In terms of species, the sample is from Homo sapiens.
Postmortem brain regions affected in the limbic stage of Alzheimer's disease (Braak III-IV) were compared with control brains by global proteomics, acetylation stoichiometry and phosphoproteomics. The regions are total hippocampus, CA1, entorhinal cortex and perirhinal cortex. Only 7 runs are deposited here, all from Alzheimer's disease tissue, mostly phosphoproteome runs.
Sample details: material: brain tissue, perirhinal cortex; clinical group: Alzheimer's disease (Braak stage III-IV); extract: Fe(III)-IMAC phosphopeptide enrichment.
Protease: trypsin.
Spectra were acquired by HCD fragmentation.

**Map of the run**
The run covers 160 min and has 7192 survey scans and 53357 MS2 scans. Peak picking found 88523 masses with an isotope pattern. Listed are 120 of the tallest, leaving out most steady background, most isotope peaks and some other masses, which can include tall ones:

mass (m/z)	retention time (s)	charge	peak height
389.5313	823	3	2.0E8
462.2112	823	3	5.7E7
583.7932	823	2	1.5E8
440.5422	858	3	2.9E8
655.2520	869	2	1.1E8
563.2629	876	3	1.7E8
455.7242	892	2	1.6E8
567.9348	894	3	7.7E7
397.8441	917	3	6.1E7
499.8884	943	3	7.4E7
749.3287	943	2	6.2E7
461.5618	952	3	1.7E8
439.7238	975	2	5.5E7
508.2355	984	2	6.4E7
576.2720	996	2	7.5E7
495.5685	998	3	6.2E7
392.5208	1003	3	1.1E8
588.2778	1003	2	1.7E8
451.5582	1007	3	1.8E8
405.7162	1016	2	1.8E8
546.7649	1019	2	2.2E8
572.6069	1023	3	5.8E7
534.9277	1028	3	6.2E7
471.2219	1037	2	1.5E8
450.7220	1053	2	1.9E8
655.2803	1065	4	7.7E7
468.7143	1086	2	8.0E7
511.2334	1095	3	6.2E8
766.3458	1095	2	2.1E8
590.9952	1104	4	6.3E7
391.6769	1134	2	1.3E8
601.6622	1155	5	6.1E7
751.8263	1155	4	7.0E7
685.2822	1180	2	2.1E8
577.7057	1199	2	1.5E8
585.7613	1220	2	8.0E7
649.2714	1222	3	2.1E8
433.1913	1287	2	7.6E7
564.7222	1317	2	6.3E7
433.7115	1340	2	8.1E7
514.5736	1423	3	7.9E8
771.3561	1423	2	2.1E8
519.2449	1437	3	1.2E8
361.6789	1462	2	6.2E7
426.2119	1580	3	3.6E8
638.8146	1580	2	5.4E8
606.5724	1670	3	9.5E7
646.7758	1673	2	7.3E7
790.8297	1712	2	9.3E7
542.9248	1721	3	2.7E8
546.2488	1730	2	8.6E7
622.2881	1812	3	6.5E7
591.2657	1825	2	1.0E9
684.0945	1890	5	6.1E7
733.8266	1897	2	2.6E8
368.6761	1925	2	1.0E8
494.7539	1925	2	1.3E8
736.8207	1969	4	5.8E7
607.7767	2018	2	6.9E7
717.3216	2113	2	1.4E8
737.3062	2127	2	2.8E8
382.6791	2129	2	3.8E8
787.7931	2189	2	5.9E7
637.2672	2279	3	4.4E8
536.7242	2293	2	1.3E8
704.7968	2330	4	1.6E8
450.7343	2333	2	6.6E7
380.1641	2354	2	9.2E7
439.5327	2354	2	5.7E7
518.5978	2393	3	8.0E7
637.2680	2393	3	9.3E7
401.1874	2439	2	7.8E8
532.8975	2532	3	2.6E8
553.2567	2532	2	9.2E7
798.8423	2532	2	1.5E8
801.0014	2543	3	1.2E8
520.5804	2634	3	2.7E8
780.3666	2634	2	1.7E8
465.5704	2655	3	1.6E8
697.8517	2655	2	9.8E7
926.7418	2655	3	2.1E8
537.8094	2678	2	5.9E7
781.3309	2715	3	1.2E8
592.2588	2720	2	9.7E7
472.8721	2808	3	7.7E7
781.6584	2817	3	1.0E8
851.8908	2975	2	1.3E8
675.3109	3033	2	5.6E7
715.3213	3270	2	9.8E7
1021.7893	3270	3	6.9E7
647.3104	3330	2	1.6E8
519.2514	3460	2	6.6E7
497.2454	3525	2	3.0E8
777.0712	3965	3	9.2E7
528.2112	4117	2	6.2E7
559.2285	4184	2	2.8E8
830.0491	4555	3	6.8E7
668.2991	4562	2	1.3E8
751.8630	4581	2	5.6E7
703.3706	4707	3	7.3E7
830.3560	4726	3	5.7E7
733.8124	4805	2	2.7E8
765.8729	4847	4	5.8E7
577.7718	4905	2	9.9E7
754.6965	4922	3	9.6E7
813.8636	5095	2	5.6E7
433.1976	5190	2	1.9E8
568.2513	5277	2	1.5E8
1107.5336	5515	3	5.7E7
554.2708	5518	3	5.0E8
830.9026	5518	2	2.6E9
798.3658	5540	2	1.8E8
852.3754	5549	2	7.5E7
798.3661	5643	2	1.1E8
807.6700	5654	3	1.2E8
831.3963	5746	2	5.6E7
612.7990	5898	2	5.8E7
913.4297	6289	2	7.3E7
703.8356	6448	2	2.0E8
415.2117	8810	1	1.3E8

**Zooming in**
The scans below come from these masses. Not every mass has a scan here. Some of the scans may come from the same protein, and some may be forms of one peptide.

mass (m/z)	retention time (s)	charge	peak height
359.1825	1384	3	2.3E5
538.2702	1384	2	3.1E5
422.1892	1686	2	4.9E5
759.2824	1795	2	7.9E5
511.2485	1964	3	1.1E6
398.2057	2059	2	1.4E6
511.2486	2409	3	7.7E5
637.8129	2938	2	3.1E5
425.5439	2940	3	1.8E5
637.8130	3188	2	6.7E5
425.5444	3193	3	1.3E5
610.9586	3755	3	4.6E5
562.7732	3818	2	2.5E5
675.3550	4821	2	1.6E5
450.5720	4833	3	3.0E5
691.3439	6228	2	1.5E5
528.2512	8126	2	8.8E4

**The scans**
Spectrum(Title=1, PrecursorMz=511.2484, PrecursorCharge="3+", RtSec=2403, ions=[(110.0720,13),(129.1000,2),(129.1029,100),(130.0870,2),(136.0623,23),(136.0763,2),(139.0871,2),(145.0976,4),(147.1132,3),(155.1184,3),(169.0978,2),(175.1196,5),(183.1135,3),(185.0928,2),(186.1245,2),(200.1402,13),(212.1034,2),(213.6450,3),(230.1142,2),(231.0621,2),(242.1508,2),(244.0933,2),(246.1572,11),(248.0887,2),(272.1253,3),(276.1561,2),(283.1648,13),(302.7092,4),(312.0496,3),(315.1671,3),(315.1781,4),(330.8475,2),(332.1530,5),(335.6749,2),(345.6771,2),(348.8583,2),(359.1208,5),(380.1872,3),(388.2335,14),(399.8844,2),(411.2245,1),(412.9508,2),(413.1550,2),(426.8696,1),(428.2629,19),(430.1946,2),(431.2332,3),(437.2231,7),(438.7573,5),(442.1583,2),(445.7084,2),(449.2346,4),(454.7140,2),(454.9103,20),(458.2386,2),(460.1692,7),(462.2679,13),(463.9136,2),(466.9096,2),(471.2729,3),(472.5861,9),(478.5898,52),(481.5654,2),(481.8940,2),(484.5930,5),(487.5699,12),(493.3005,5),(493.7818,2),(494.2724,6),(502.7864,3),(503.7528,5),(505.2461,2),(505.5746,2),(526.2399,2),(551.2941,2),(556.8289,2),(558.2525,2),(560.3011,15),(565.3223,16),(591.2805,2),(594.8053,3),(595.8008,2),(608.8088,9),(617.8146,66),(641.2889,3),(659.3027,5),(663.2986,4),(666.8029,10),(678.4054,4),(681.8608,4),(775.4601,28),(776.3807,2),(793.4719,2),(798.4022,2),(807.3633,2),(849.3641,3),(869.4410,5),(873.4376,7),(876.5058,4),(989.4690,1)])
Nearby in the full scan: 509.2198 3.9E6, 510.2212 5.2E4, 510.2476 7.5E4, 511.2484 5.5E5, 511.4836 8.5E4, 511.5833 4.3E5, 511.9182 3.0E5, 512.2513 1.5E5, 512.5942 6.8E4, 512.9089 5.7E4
Annotated peaks: 175.1196 = y1; 246.1572 = y2; 413.1550 = y3; 526.2399 = y4; 663.2986 = y5; 332.1530 = y5++; 776.3807 = y6; 873.4376 = y7; 437.2231 = y7++; 666.8029 = y11++; 487.5699 = y12+++; 200.1402 = b2; 315.1671 = b3; 430.1946 = b4; 558.2525 = b5; 659.3027 = b6; 869.4410 = b8; 503.7528 = b9++; 315.1781 = y3-H3PO4; 428.2629 = y4-H3PO4; 565.3223 = y5-H3PO4; 283.1648 = y5-H3PO4++; 678.4054 = y6-H3PO4; 775.4601 = y7-H3PO4; 388.2335 = y7-H3PO4++; 876.5058 = y8-H3PO4; 438.7573 = y8-H3PO4++; 502.7864 = y9-H3PO4++; 617.8146 = y11-H3PO4++; 681.8608 = y12-H3PO4++; 183.1135 = b2-NH3; 641.2889 = b6-H2O; 989.4690 = b9-NH3; 551.2941 = b10-H2O++; 594.8053 = b11-H3PO4++; 478.5898 = p-H3PO4+++; 505.2461 = p-H2O+++; 505.5746 = p-NH3+++; 212.1034 = internal QT-H2O; 230.1142 = internal QT; 231.0621 = internal DD; 244.0933 = internal DQ; 359.1208 = internal DDQ; 460.1692 = internal DDQT; 110.0720 = imm H
Top candidate: AKDDQTPLHIS[Phospho]AR
Conf.: very strong, 99%
Protein: Ankyrin-3 (ANK3, Q12955)

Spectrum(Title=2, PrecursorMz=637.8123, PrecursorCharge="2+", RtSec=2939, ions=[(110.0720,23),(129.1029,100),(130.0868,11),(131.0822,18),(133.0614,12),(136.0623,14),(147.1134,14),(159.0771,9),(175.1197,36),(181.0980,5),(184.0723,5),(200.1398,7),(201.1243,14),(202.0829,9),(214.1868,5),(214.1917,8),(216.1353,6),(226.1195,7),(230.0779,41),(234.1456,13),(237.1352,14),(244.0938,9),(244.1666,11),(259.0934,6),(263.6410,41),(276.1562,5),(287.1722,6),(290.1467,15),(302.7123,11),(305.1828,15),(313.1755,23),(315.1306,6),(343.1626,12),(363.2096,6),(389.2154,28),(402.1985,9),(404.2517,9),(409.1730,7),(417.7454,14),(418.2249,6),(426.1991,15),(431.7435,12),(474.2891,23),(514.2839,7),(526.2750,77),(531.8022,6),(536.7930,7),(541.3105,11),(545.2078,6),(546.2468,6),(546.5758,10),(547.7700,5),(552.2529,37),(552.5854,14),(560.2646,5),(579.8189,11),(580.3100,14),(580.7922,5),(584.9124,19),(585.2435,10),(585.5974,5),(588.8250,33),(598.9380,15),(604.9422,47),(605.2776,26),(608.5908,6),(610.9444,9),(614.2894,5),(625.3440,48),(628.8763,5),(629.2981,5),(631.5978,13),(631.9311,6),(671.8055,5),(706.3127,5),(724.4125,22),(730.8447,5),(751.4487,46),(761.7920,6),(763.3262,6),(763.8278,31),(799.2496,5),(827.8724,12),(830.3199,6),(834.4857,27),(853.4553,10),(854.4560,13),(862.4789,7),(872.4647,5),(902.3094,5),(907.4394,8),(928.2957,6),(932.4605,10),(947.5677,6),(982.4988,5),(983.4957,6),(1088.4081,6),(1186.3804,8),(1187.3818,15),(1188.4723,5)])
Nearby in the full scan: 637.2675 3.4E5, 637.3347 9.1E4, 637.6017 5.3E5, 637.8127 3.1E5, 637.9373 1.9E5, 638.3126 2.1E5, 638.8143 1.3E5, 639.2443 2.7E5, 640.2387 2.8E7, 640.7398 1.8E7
Annotated peaks: 147.1134 = y1; 234.1456 = y2; 305.1828 = y3; 404.2517 = y4; 541.3105 = y5; 751.4487 = y7; 932.4605 = y8; 580.7922 = y10++; 230.0779 = b2; 343.1626 = b3; 129.1029 = y1-H2O; 130.0868 = y1-NH3; 216.1353 = y2-H2O; 287.1722 = y3-H2O; 834.4857 = y8-H3PO4; 417.7454 = y8-H3PO4++; 947.5677 = y9-H3PO4; 474.2891 = y9-H3PO4++; 531.8022 = y10-H3PO4++; 426.1991 = b4-H3PO4; 872.4647 = b8-H3PO4; 202.0829 = a2; 588.8250 = p-H3PO4++; 629.2981 = p-NH3++; 110.0720 = imm H
Top candidate: NDIT[Phospho]PLHVASK
Conf.: very strong, 99%
Protein: Ankyrin-3 (ANK3, Q12955)

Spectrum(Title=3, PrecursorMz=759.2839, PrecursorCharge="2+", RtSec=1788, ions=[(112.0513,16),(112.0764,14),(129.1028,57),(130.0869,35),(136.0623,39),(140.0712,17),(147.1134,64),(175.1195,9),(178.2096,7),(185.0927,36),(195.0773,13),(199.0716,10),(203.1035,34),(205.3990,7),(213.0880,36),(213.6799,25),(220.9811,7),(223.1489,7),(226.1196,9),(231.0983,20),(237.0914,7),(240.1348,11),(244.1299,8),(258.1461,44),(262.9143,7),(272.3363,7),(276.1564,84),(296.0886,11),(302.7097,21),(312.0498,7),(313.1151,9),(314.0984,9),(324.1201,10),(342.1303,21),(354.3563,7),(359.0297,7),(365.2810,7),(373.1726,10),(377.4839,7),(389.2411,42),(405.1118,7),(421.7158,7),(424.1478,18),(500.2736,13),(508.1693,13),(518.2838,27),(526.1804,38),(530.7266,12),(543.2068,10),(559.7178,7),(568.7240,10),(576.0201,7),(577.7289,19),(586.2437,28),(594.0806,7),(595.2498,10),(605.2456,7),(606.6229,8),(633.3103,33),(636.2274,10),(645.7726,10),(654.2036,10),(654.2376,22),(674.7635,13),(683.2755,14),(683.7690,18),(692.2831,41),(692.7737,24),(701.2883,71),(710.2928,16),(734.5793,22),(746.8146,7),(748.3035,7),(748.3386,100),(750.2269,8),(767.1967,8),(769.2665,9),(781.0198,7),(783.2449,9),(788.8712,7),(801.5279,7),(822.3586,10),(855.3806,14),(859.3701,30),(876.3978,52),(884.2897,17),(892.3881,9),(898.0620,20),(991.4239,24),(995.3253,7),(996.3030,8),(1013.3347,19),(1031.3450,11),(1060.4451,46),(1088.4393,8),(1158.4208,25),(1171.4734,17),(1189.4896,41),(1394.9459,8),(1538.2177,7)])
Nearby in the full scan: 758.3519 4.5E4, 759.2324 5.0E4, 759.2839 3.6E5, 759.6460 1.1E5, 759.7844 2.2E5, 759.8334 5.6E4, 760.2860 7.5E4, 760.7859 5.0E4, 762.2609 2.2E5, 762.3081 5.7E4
Annotated peaks: 147.1134 = y1; 276.1564 = y2; 389.2411 = y3; 518.2838 = y4; 633.3103 = y5; 748.3386 = y6; 876.3978 = y7; 991.4239 = y8; 1158.4208 = y9; 231.0983 = b2; 129.1028 = y1-H2O; 130.0869 = y1-NH3; 258.1461 = y2-H2O; 500.2736 = y4-H2O; 859.3701 = y7-NH3; 1060.4451 = y9-H3PO4; 530.7266 = y9-H3PO4++; 1189.4896 = y10-H3PO4; 595.2498 = y10-H3PO4++; 645.7726 = y11-H3PO4++; 213.0880 = b2-H2O; 342.1303 = b3-H2O; 1031.3450 = b9-H3PO4; 203.1035 = a2; 710.2928 = p-H3PO4++
Top candidate: ETES[Phospho]DQDDEIEK
Conf.: very strong, 99%
Protein: Ankyrin-3 (ANK3, Q12955)

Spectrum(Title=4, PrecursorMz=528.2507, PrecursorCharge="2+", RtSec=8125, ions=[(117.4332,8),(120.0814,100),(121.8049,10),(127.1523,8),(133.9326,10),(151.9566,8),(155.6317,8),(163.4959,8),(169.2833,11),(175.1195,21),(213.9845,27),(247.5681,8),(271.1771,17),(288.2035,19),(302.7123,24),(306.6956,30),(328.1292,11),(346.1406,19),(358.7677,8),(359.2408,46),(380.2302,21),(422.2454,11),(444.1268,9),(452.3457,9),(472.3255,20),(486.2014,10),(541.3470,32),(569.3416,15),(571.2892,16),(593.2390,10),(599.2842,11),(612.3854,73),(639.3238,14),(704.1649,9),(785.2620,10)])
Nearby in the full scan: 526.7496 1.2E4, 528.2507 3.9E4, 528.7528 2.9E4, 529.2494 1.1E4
Annotated peaks: 175.1195 = y1; 288.2035 = y2; 359.2408 = y3; 472.3255 = y4; 639.3238 = y5; 346.1406 = b3; 271.1771 = y2-NH3; 541.3470 = y5-H3PO4; 612.3854 = y6-H3PO4; 306.6956 = y6-H3PO4++; 380.2302 = y7-H3PO4++; 328.1292 = b3-H2O; 486.2014 = b5-H3PO4; 599.2842 = b6-H3PO4; 120.0814 = imm F
Top candidate: [Gln->pyro-Glu]-QSFAS[Phospho]LALR
Conf.: very strong, 99%
Protein: Ankyrin-3 (ANK3, Q12955)

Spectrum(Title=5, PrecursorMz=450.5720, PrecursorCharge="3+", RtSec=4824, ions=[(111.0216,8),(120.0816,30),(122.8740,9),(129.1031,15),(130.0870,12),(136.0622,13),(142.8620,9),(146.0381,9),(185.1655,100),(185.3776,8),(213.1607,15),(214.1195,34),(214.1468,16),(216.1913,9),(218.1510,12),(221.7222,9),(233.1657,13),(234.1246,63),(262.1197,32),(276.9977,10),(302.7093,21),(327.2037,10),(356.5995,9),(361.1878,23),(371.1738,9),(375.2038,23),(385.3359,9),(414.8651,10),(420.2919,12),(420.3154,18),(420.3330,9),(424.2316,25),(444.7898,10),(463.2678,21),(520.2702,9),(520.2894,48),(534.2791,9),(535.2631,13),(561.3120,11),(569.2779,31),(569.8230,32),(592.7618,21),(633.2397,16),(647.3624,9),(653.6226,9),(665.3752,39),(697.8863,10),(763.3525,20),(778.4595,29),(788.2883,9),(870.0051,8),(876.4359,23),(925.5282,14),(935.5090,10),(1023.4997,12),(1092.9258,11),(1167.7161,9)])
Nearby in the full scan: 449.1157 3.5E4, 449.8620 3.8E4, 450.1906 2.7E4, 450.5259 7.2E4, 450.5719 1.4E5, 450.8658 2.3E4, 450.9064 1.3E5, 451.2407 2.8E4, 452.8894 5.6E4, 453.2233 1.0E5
Annotated peaks: 218.1510 = y2; 763.3525 = y6; 876.4359 = y7; 1023.4997 = y8; 569.2779 = y9++; 213.1607 = b2; 327.2037 = b3; 129.1031 = y1-H2O; 130.0870 = y1-NH3; 424.2316 = y4-H3PO4; 633.2397 = y5-NH3; 665.3752 = y6-H3PO4; 778.4595 = y7-H3PO4; 925.5282 = y8-H3PO4; 463.2678 = y8-H3PO4++; 520.2894 = y9-H3PO4++; 569.8230 = y10-H3PO4++; 185.1655 = a2; 214.1195 = internal VN; 234.1246 = internal NF-CO; 262.1197 = internal NF; 361.1878 = internal VNF; 375.2038 = internal NFL; 120.0816 = imm F
Top candidate: IVNFLLQHS[Phospho]AK
Conf.: very strong, 99%
Protein: Ankyrin-3 (ANK3, Q12955)

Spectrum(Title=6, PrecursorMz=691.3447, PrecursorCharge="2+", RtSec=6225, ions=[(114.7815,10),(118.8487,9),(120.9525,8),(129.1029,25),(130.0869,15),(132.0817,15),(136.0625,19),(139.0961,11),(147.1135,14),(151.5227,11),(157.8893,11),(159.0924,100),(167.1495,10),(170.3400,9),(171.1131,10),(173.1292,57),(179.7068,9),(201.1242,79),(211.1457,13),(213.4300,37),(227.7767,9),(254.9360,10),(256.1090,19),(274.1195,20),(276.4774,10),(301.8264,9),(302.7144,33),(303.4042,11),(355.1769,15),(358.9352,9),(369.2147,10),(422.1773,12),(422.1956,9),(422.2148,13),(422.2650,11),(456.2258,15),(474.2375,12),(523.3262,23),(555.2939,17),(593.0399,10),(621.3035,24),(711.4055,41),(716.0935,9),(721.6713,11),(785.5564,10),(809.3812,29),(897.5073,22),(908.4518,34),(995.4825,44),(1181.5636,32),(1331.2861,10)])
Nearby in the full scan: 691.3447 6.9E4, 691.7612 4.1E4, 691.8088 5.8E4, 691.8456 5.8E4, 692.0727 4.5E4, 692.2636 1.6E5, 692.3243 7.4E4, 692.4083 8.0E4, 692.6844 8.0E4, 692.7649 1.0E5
Annotated peaks: 147.1135 = y1; 621.3035 = y5; 809.3812 = y7; 908.4518 = y8; 995.4825 = y9; 1181.5636 = y10; 201.1242 = b2; 474.2375 = b4; 129.1029 = y1-H2O; 130.0869 = y1-NH3; 523.3262 = y5-H3PO4; 711.4055 = y7-H3PO4; 897.5073 = y9-H3PO4; 456.2258 = b4-H2O; 555.2939 = b5-H2O; 173.1292 = a2; 211.1457 = internal PI; 256.1090 = internal WS-H2O; 274.1195 = internal WS; 159.0924 = imm W
Top candidate: SIWSVSTPS[Phospho]PIK
Conf.: very strong, 99%
Protein: Ankyrin-3 (ANK3, Q12955)

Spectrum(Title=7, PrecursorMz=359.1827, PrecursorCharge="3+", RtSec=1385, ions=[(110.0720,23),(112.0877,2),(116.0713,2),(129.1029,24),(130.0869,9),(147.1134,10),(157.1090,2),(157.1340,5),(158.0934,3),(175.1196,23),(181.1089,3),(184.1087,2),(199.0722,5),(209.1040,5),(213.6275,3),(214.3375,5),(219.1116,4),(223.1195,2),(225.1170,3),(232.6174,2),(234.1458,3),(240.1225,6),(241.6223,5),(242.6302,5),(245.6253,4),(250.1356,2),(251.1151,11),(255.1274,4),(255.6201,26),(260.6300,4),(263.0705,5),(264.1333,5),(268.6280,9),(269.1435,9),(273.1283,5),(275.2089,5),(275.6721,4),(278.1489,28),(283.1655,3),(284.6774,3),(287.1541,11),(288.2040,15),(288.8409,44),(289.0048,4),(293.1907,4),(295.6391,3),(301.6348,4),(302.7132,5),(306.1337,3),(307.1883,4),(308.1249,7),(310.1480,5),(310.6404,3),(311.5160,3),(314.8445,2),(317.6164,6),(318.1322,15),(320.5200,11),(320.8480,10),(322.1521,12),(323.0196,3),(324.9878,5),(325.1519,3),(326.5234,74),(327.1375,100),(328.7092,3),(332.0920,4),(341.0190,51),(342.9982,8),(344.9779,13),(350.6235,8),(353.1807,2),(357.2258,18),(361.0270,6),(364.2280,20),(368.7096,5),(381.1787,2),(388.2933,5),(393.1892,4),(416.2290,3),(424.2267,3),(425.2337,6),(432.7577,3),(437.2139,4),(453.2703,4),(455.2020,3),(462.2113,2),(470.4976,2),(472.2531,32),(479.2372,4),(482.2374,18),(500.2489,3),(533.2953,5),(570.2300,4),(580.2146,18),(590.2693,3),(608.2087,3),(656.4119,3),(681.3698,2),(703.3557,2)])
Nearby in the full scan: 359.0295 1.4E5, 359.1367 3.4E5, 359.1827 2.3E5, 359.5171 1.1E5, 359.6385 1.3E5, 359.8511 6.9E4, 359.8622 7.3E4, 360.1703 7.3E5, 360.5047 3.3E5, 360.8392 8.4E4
Annotated peaks: 147.1134 = y1; 275.2089 = y2; 388.2933 = y3; 251.1151 = b2; 322.1521 = b3; 393.1892 = b4; 129.1029 = y1-H2O; 130.0869 = y1-NH3; 293.1907 = y5-H3PO4++; 656.4119 = y6-H3PO4; 328.7092 = y6-H3PO4++; 364.2280 = y7-H3PO4++; 432.7577 = y8-H3PO4++; 462.2113 = b5-H3PO4; 590.2693 = b6-H3PO4; 295.6391 = b6-H3PO4++; 703.3557 = b7-H3PO4; 416.2290 = b8-H3PO4++; 223.1195 = a2; 326.5234 = p-H3PO4+++; 353.1807 = p-H2O+++; 110.0720 = imm H
Top candidate: [Acetyl]-AHAAS[Phospho]QLKK
Conf.: very strong, 99%
Protein: Ankyrin-3 (ANK3, Q12955)

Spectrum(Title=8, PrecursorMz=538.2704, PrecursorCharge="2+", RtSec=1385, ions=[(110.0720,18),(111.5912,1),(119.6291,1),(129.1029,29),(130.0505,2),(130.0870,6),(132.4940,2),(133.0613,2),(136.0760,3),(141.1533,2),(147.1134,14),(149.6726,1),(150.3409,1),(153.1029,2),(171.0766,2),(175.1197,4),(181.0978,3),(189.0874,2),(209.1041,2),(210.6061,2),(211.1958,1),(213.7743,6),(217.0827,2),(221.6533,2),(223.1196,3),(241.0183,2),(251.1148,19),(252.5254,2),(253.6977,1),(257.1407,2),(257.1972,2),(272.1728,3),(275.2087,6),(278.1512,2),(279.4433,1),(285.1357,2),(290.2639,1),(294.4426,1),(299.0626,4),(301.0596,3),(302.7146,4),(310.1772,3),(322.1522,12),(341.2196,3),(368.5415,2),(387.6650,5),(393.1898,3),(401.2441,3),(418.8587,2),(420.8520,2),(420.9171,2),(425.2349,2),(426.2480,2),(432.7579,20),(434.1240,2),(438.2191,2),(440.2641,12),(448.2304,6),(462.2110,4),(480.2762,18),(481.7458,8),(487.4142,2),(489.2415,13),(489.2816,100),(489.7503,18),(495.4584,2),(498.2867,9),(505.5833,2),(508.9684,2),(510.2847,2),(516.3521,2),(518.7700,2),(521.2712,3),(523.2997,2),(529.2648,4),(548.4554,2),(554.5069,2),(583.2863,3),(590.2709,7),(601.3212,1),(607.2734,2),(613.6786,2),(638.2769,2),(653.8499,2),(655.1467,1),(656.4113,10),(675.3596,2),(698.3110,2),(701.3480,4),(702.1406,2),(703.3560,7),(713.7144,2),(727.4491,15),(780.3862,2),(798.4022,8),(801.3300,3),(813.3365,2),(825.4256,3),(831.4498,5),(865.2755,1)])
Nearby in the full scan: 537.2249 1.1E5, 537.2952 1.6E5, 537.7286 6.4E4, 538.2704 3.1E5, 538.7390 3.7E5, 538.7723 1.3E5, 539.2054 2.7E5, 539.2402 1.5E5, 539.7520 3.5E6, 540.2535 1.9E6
Same neutral mass as scan 7, at another charge and at about the same time. The peaks in common include that scan's b2, b3, b4, y1 and y2.
Annotated peaks: 147.1134 = y1; 275.2087 = y2; 516.3521 = y4; 825.4256 = y7; 481.7458 = y8++; 251.1148 = b2; 322.1522 = b3; 393.1898 = b4; 801.3300 = b7; 129.1029 = y1-H2O; 130.0870 = y1-NH3; 257.1972 = y2-H2O; 656.4113 = y6-H3PO4; 727.4491 = y7-H3PO4; 432.7579 = y8-H3PO4++; 462.2110 = b5-H3PO4; 590.2709 = b6-H3PO4; 703.3560 = b7-H3PO4; 831.4498 = b8-H3PO4; 223.1196 = a2; 489.2816 = p-H3PO4++; 529.2648 = p-H2O++; 209.1041 = internal HA; 110.0720 = imm H
Top candidate: [Acetyl]-AHAAS[Phospho]QLKK
Conf.: very strong, 99%
Protein: Ankyrin-3 (ANK3, Q12955)

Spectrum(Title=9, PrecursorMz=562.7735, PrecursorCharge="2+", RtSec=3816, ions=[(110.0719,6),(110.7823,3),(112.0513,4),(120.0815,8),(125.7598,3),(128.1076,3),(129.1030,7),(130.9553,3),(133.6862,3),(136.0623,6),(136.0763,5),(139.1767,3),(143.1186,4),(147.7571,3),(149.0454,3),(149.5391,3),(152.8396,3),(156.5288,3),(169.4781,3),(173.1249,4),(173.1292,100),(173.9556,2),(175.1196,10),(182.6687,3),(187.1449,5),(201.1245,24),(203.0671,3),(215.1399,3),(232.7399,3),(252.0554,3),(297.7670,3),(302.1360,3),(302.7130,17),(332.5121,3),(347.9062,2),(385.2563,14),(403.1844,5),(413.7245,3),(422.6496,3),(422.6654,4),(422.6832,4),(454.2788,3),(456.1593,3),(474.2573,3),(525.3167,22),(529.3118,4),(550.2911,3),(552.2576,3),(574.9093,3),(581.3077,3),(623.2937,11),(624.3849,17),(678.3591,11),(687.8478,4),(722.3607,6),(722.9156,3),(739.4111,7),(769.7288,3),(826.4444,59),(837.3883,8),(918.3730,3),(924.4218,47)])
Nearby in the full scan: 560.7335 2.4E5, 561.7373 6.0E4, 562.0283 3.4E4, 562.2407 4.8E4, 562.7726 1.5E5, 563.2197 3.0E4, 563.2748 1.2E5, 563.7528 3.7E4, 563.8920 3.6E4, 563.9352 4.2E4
Annotated peaks: 175.1196 = y1; 385.2563 = y3; 552.2576 = y4; 623.2937 = y5; 722.3607 = y6; 837.3883 = y7; 924.4218 = y8; 201.1245 = b2; 403.1844 = b4; 454.2788 = y4-H3PO4; 525.3167 = y5-H3PO4; 624.3849 = y6-H3PO4; 739.4111 = y7-H3PO4; 826.4444 = y8-H3PO4; 413.7245 = y8-H3PO4++; 173.1292 = a2; 203.0671 = internal SD; 302.1360 = internal SDV
Top candidate: SISDVAS[Phospho]PIR
Conf.: very strong, 99%
Protein: Ankyrin-3 (ANK3, Q12955)

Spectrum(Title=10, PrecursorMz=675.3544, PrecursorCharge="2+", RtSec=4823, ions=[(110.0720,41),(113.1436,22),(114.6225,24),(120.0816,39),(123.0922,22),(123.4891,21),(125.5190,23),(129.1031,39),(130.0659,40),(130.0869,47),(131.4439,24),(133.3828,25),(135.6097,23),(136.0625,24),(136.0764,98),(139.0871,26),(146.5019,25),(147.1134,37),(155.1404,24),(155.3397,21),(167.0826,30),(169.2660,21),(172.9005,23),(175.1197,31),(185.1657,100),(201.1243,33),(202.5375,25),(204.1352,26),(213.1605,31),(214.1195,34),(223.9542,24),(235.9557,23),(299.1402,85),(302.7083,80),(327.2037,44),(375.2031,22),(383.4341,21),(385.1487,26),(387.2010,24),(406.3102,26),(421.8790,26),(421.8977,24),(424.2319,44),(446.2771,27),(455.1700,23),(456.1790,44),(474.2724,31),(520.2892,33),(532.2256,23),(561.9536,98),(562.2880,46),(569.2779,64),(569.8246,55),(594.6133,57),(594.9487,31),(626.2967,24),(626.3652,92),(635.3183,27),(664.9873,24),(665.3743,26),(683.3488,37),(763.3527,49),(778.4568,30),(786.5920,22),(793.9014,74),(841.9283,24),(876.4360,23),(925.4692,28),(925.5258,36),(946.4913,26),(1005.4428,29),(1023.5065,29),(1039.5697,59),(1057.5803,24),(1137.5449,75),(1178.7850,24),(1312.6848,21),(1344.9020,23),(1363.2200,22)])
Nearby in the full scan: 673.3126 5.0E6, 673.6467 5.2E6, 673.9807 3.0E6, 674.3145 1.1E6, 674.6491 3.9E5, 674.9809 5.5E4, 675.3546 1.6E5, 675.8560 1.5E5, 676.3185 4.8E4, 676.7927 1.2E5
The same neutral mass as scan 5, in a different charge state and at about the same time. Shared peaks include that scan's b2, b3, y6, y7, y8 and y9++.
Annotated peaks: 147.1134 = y1; 385.1487 = y3; 763.3527 = y6; 876.4360 = y7; 1023.5065 = y8; 1137.5449 = y9; 569.2779 = y9++; 213.1605 = b2; 327.2037 = b3; 474.2724 = b4; 129.1031 = y1-H2O; 130.0869 = y1-NH3; 201.1243 = y2-NH3; 424.2319 = y4-H3PO4; 665.3743 = y6-H3PO4; 778.4568 = y7-H3PO4; 925.5258 = y8-H3PO4; 1039.5697 = y9-H3PO4; 520.2892 = y9-H3PO4++; 569.8246 = y10-H3PO4++; 185.1657 = a2; 446.2771 = a4; 626.3652 = p-H3PO4++; 375.2031 = internal NFL; 110.0720 = imm H; 120.0816 = imm F
Top candidate: IVNFLLQHS[Phospho]AK
Conf.: very strong, 99%
Protein: Ankyrin-3 (ANK3, Q12955)

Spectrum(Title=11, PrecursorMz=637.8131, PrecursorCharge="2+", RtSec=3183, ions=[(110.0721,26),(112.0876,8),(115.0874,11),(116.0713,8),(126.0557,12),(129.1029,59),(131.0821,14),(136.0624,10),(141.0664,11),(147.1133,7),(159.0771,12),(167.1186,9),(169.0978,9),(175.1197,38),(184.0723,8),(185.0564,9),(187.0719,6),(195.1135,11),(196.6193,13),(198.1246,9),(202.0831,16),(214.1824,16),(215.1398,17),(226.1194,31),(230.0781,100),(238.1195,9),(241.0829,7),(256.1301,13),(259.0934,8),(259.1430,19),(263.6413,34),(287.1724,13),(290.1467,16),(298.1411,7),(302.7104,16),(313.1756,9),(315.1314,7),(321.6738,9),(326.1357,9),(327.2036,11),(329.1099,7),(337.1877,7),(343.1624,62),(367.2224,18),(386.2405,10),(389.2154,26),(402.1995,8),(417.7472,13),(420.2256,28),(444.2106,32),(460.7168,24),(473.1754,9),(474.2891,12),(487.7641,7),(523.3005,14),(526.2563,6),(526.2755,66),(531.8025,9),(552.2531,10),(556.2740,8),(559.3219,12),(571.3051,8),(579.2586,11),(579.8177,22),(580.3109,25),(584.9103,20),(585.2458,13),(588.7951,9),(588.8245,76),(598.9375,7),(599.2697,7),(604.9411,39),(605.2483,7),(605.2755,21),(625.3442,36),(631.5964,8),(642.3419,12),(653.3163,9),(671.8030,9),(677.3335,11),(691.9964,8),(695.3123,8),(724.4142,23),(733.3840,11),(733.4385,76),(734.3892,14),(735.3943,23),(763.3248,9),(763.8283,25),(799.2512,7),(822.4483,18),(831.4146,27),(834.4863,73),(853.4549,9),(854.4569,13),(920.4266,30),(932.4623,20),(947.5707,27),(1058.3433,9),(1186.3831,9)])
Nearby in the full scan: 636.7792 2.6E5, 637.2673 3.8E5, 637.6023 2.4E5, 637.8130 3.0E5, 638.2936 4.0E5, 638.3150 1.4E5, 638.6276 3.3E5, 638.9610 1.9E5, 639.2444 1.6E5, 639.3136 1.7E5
Same precursor as scan 2, but 4 min later. A modification may sit on another residue here, which would move the fragments between the two sites. The peaks in common include scan 2's b2, b3, y1 and y8.
Annotated peaks: 147.1133 = y1; 831.4146 = y7; 932.4623 = y8; 230.0781 = b2; 343.1624 = b3; 444.2106 = b4; 129.1029 = y1-H2O; 287.1724 = y3-H3PO4; 386.2405 = y4-H3PO4; 523.3005 = y5-H3PO4; 733.4385 = y7-H3PO4; 367.2224 = y7-H3PO4++; 834.4863 = y8-H3PO4; 417.7472 = y8-H3PO4++; 947.5707 = y9-H3PO4; 474.2891 = y9-H3PO4++; 531.8025 = y10-H3PO4++; 326.1357 = b3-NH3; 202.0831 = a2; 588.8245 = p-H3PO4++; 110.0721 = imm H
Top candidate: NDITPLHVAS[Phospho]K
Conf.: very strong, 99%
Protein: Ankyrin-3 (ANK3, Q12955)

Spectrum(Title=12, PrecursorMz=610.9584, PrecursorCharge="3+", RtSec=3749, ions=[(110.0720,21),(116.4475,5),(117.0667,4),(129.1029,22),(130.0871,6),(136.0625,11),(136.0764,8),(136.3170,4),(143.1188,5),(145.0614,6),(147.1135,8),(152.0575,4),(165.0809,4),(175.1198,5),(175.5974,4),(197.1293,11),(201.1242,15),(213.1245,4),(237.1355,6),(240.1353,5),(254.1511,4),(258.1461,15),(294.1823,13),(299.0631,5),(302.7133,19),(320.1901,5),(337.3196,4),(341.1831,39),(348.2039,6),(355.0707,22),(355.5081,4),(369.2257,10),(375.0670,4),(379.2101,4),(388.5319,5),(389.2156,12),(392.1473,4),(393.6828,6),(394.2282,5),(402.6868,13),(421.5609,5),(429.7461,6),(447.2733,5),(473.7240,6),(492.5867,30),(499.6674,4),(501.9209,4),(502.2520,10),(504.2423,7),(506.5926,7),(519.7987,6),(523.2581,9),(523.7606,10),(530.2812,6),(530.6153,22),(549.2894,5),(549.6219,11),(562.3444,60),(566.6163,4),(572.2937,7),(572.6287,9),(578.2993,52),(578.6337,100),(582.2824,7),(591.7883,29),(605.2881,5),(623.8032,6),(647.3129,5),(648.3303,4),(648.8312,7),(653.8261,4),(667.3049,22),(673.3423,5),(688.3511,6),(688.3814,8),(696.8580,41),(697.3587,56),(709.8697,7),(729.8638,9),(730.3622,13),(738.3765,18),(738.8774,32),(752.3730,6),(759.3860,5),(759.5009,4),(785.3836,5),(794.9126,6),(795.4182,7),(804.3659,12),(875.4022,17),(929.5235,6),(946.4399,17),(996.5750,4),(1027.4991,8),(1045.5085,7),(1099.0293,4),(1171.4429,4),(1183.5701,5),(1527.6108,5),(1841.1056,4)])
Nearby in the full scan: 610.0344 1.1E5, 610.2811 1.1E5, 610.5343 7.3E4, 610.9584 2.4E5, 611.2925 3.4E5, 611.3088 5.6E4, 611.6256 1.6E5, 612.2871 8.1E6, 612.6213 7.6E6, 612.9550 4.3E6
Annotated peaks: 147.1135 = y1; 389.2156 = y3; 504.2423 = y4; 667.3049 = y5; 804.3659 = y6; 402.6868 = y6++; 875.4022 = y7; 946.4399 = y8; 473.7240 = y8++; 1045.5085 = y9; 523.2581 = y9++; 591.7883 = y10++; 648.3303 = y11++; 696.8580 = y12++; 145.0614 = b2; 258.1461 = b3; 393.6828 = b7++; 1027.4991 = b10; 129.1029 = y1-H2O; 130.0871 = y1-NH3; 738.3765 = y13-H3PO4++; 794.9126 = y14-H3PO4++; 240.1353 = b3-H2O; 341.1831 = b4-H3PO4; 688.3814 = b7-H3PO4; 394.2282 = b8-H3PO4++; 429.7461 = b9-H3PO4++; 929.5235 = b10-H3PO4; 729.8638 = b14-H3PO4++; 117.0667 = a2; 578.2993 = p-H3PO4+++; 605.2881 = p-NH3+++; 348.2039 = internal PLH; 379.2101 = internal HVAA; 447.2733 = internal PLHV; 110.0720 = imm H; 136.0764 = imm Y; 523.7606 = y9++ M+1; 578.6337 = p-H3PO4+++ M+1; 648.8312 = y11++ M+1; 697.3587 = y12++ M+1; 730.3622 = b14-H3PO4++ M+1; 738.8774 = y13-H3PO4++ M+1; 795.4182 = y14-H3PO4++ M+1
Top candidate: SGLT[Phospho]PLHVAAHYDNQK
Conf.: very strong, 99%
Protein: Ankyrin-3 (ANK3, Q12955)

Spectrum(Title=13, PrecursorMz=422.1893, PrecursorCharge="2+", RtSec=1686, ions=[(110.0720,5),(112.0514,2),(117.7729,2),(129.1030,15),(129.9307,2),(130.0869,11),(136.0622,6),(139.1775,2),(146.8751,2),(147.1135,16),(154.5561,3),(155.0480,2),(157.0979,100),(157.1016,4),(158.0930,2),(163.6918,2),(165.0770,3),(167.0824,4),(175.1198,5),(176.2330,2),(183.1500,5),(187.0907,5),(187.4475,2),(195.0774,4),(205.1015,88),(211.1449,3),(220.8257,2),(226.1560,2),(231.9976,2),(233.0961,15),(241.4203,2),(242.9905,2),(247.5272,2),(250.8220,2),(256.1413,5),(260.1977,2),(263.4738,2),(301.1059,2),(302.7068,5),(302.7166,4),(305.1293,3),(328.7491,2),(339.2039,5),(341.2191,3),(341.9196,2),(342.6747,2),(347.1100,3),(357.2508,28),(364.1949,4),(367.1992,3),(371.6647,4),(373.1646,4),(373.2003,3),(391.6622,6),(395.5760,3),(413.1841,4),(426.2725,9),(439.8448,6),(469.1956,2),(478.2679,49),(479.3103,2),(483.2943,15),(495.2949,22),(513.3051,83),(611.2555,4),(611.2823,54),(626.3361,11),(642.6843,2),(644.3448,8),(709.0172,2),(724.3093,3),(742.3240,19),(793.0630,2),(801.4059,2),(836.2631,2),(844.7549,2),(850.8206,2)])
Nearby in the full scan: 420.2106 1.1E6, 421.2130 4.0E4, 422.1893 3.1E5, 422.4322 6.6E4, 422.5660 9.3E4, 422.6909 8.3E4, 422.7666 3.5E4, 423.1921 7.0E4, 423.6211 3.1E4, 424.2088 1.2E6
Annotated peaks: 147.1135 = y1; 260.1977 = y2; 357.2508 = y3; 611.2823 = y5; 742.3240 = y6; 371.6647 = y6++; 233.0961 = b2; 129.1030 = y1-H2O; 130.0869 = y1-NH3; 426.2725 = y4-H3PO4; 513.3051 = y5-H3PO4; 644.3448 = y6-H3PO4; 724.3093 = y6-H2O; 205.1015 = a2; 373.2003 = p-H3PO4++; 413.1841 = p-H2O++; 183.1500 = internal PI-CO; 211.1449 = internal PI
Top candidate: TMSS[Phospho]PIK
Conf.: strong, 95%
Protein: Ankyrin-3 (ANK3, Q12955)

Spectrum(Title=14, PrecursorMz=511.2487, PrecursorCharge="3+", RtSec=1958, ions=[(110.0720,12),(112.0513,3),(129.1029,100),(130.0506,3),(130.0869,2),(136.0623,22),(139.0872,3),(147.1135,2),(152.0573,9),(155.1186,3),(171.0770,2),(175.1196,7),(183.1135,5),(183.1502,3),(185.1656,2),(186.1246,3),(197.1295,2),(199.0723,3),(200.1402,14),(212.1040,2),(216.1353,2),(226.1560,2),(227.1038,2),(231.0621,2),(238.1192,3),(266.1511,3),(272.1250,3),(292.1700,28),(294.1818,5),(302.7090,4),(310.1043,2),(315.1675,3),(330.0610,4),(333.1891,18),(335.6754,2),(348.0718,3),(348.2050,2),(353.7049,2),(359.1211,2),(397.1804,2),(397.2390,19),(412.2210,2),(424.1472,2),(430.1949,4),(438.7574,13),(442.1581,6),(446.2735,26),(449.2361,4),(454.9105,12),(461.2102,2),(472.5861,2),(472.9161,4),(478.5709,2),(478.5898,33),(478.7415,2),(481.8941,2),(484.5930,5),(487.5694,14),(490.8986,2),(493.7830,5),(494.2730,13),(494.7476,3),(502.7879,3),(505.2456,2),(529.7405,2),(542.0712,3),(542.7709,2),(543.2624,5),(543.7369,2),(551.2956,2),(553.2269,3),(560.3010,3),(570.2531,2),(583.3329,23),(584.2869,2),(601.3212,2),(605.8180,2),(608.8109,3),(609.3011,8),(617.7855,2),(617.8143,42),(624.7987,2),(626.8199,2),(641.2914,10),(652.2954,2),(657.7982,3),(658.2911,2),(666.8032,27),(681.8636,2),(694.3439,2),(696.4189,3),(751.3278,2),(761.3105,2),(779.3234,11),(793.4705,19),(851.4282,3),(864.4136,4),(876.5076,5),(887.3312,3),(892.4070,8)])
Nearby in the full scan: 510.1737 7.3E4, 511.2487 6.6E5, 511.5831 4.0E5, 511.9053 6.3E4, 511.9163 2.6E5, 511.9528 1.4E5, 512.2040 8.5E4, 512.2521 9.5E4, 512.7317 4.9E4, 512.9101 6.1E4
The same precursor as scan 1, but 7 min earlier. A modification may sit on another residue here, which would move the fragments between the two sites. Recurring here: scan 1's b2, b3, b4, y1, y11++ and y12+++.
Annotated peaks: 175.1196 = y1; 333.1891 = y3; 446.2735 = y4; 583.3329 = y5; 292.1700 = y5++; 696.4189 = y6; 793.4705 = y7; 397.2390 = y7++; 666.8032 = y11++; 487.5694 = y12+++; 200.1402 = b2; 315.1675 = b3; 430.1949 = b4; 543.7369 = b9++; 876.5076 = y8-H3PO4; 438.7574 = y8-H3PO4++; 478.7415 = y8-H2O++; 502.7879 = y9-H3PO4++; 542.7709 = y9-H2O++; 543.2624 = y9-NH3++; 560.3010 = y10-H3PO4++; 617.8143 = y11-H3PO4++; 657.7982 = y11-H2O++; 658.2911 = y11-NH3++; 681.8636 = y12-H3PO4++; 183.1135 = b2-NH3; 641.2914 = b6-H3PO4; 851.4282 = b8-H3PO4; 494.7476 = b9-H3PO4++; 551.2956 = b10-H3PO4++; 478.5898 = p-H3PO4+++; 505.2456 = p-H2O+++; 231.0621 = internal DD; 348.2050 = internal PLH; 359.1211 = internal DDQ; 110.0720 = imm H
Top candidate: AKDDQT[Phospho]PLHISAR
Conf.: very strong, 99%
Protein: Ankyrin-3 (ANK3, Q12955)

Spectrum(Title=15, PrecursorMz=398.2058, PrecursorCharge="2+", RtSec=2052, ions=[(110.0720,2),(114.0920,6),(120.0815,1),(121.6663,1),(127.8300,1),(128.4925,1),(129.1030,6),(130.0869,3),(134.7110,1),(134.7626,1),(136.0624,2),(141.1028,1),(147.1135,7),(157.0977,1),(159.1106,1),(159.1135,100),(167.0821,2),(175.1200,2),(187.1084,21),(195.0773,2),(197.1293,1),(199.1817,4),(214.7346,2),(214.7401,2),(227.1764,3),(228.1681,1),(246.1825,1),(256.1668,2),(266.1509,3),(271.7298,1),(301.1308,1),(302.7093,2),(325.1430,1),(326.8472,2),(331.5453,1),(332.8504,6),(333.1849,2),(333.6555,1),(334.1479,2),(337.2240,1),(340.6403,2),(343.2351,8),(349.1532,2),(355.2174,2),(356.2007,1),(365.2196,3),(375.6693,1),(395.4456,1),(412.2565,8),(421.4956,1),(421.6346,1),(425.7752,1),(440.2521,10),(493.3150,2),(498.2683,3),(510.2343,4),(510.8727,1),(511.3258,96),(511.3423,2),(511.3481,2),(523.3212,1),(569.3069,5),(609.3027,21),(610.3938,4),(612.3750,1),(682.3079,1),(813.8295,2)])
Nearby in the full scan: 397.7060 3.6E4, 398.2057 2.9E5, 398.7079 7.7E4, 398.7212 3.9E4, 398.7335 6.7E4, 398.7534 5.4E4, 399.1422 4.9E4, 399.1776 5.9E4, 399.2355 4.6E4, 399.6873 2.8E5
Annotated peaks: 147.1135 = y1; 246.1825 = y2; 343.2351 = y3; 510.2343 = y4; 609.3027 = y5; 187.1084 = b2; 129.1030 = y1-H2O; 130.0869 = y1-NH3; 412.2565 = y4-H3PO4; 511.3258 = y5-H3PO4; 256.1668 = y5-H3PO4++; 610.3938 = y6-H3PO4; 159.1135 = a2; 197.1293 = internal PV
Top candidate: SVVS[Phospho]PVK
Conf.: very strong, 99%
Protein: Ankyrin-3 (ANK3, Q12955)

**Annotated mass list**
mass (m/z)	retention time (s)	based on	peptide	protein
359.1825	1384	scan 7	[Acetyl]-AHAAS[Phospho]QLKK	ANK3
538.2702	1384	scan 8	[Acetyl]-AHAAS[Phospho]QLKK	ANK3
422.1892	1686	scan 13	TMSS[Phospho]PIK	ANK3
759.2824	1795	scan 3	ETES[Phospho]DQDDEIEK	ANK3
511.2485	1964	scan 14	AKDDQT[Phospho]PLHISAR	ANK3
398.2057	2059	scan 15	SVVS[Phospho]PVK	ANK3
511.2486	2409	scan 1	AKDDQTPLHIS[Phospho]AR	ANK3
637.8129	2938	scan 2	NDIT[Phospho]PLHVASK	ANK3
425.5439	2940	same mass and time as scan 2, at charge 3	NDIT[Phospho]PLHVASK	ANK3
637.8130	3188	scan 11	NDITPLHVAS[Phospho]K	ANK3
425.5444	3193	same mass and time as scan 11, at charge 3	NDITPLHVAS[Phospho]K	ANK3
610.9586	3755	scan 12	SGLT[Phospho]PLHVAAHYDNQK	ANK3
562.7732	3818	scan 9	SISDVAS[Phospho]PIR	ANK3
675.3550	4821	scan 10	IVNFLLQHS[Phospho]AK	ANK3
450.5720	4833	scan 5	IVNFLLQHS[Phospho]AK	ANK3
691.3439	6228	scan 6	SIWSVSTPS[Phospho]PIK	ANK3
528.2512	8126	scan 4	[Gln->pyro-Glu]-QSFAS[Phospho]LALR	ANK3

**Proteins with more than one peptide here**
- Scans 1, 2, 3, 4, 5, 6, 7, 8, 9, 10, 11, 12, 13, 14 and 15: 11 peptides of Ankyrin-3 (ANK3, Q12955). These scans cover residues 2-10, 267-277, 496-508, 597-612, 745-755, 1442-1453, 1458-1466, 1539-1550, 1563-1572, 1576-1582 and 1677-1683 of its 4377 residues.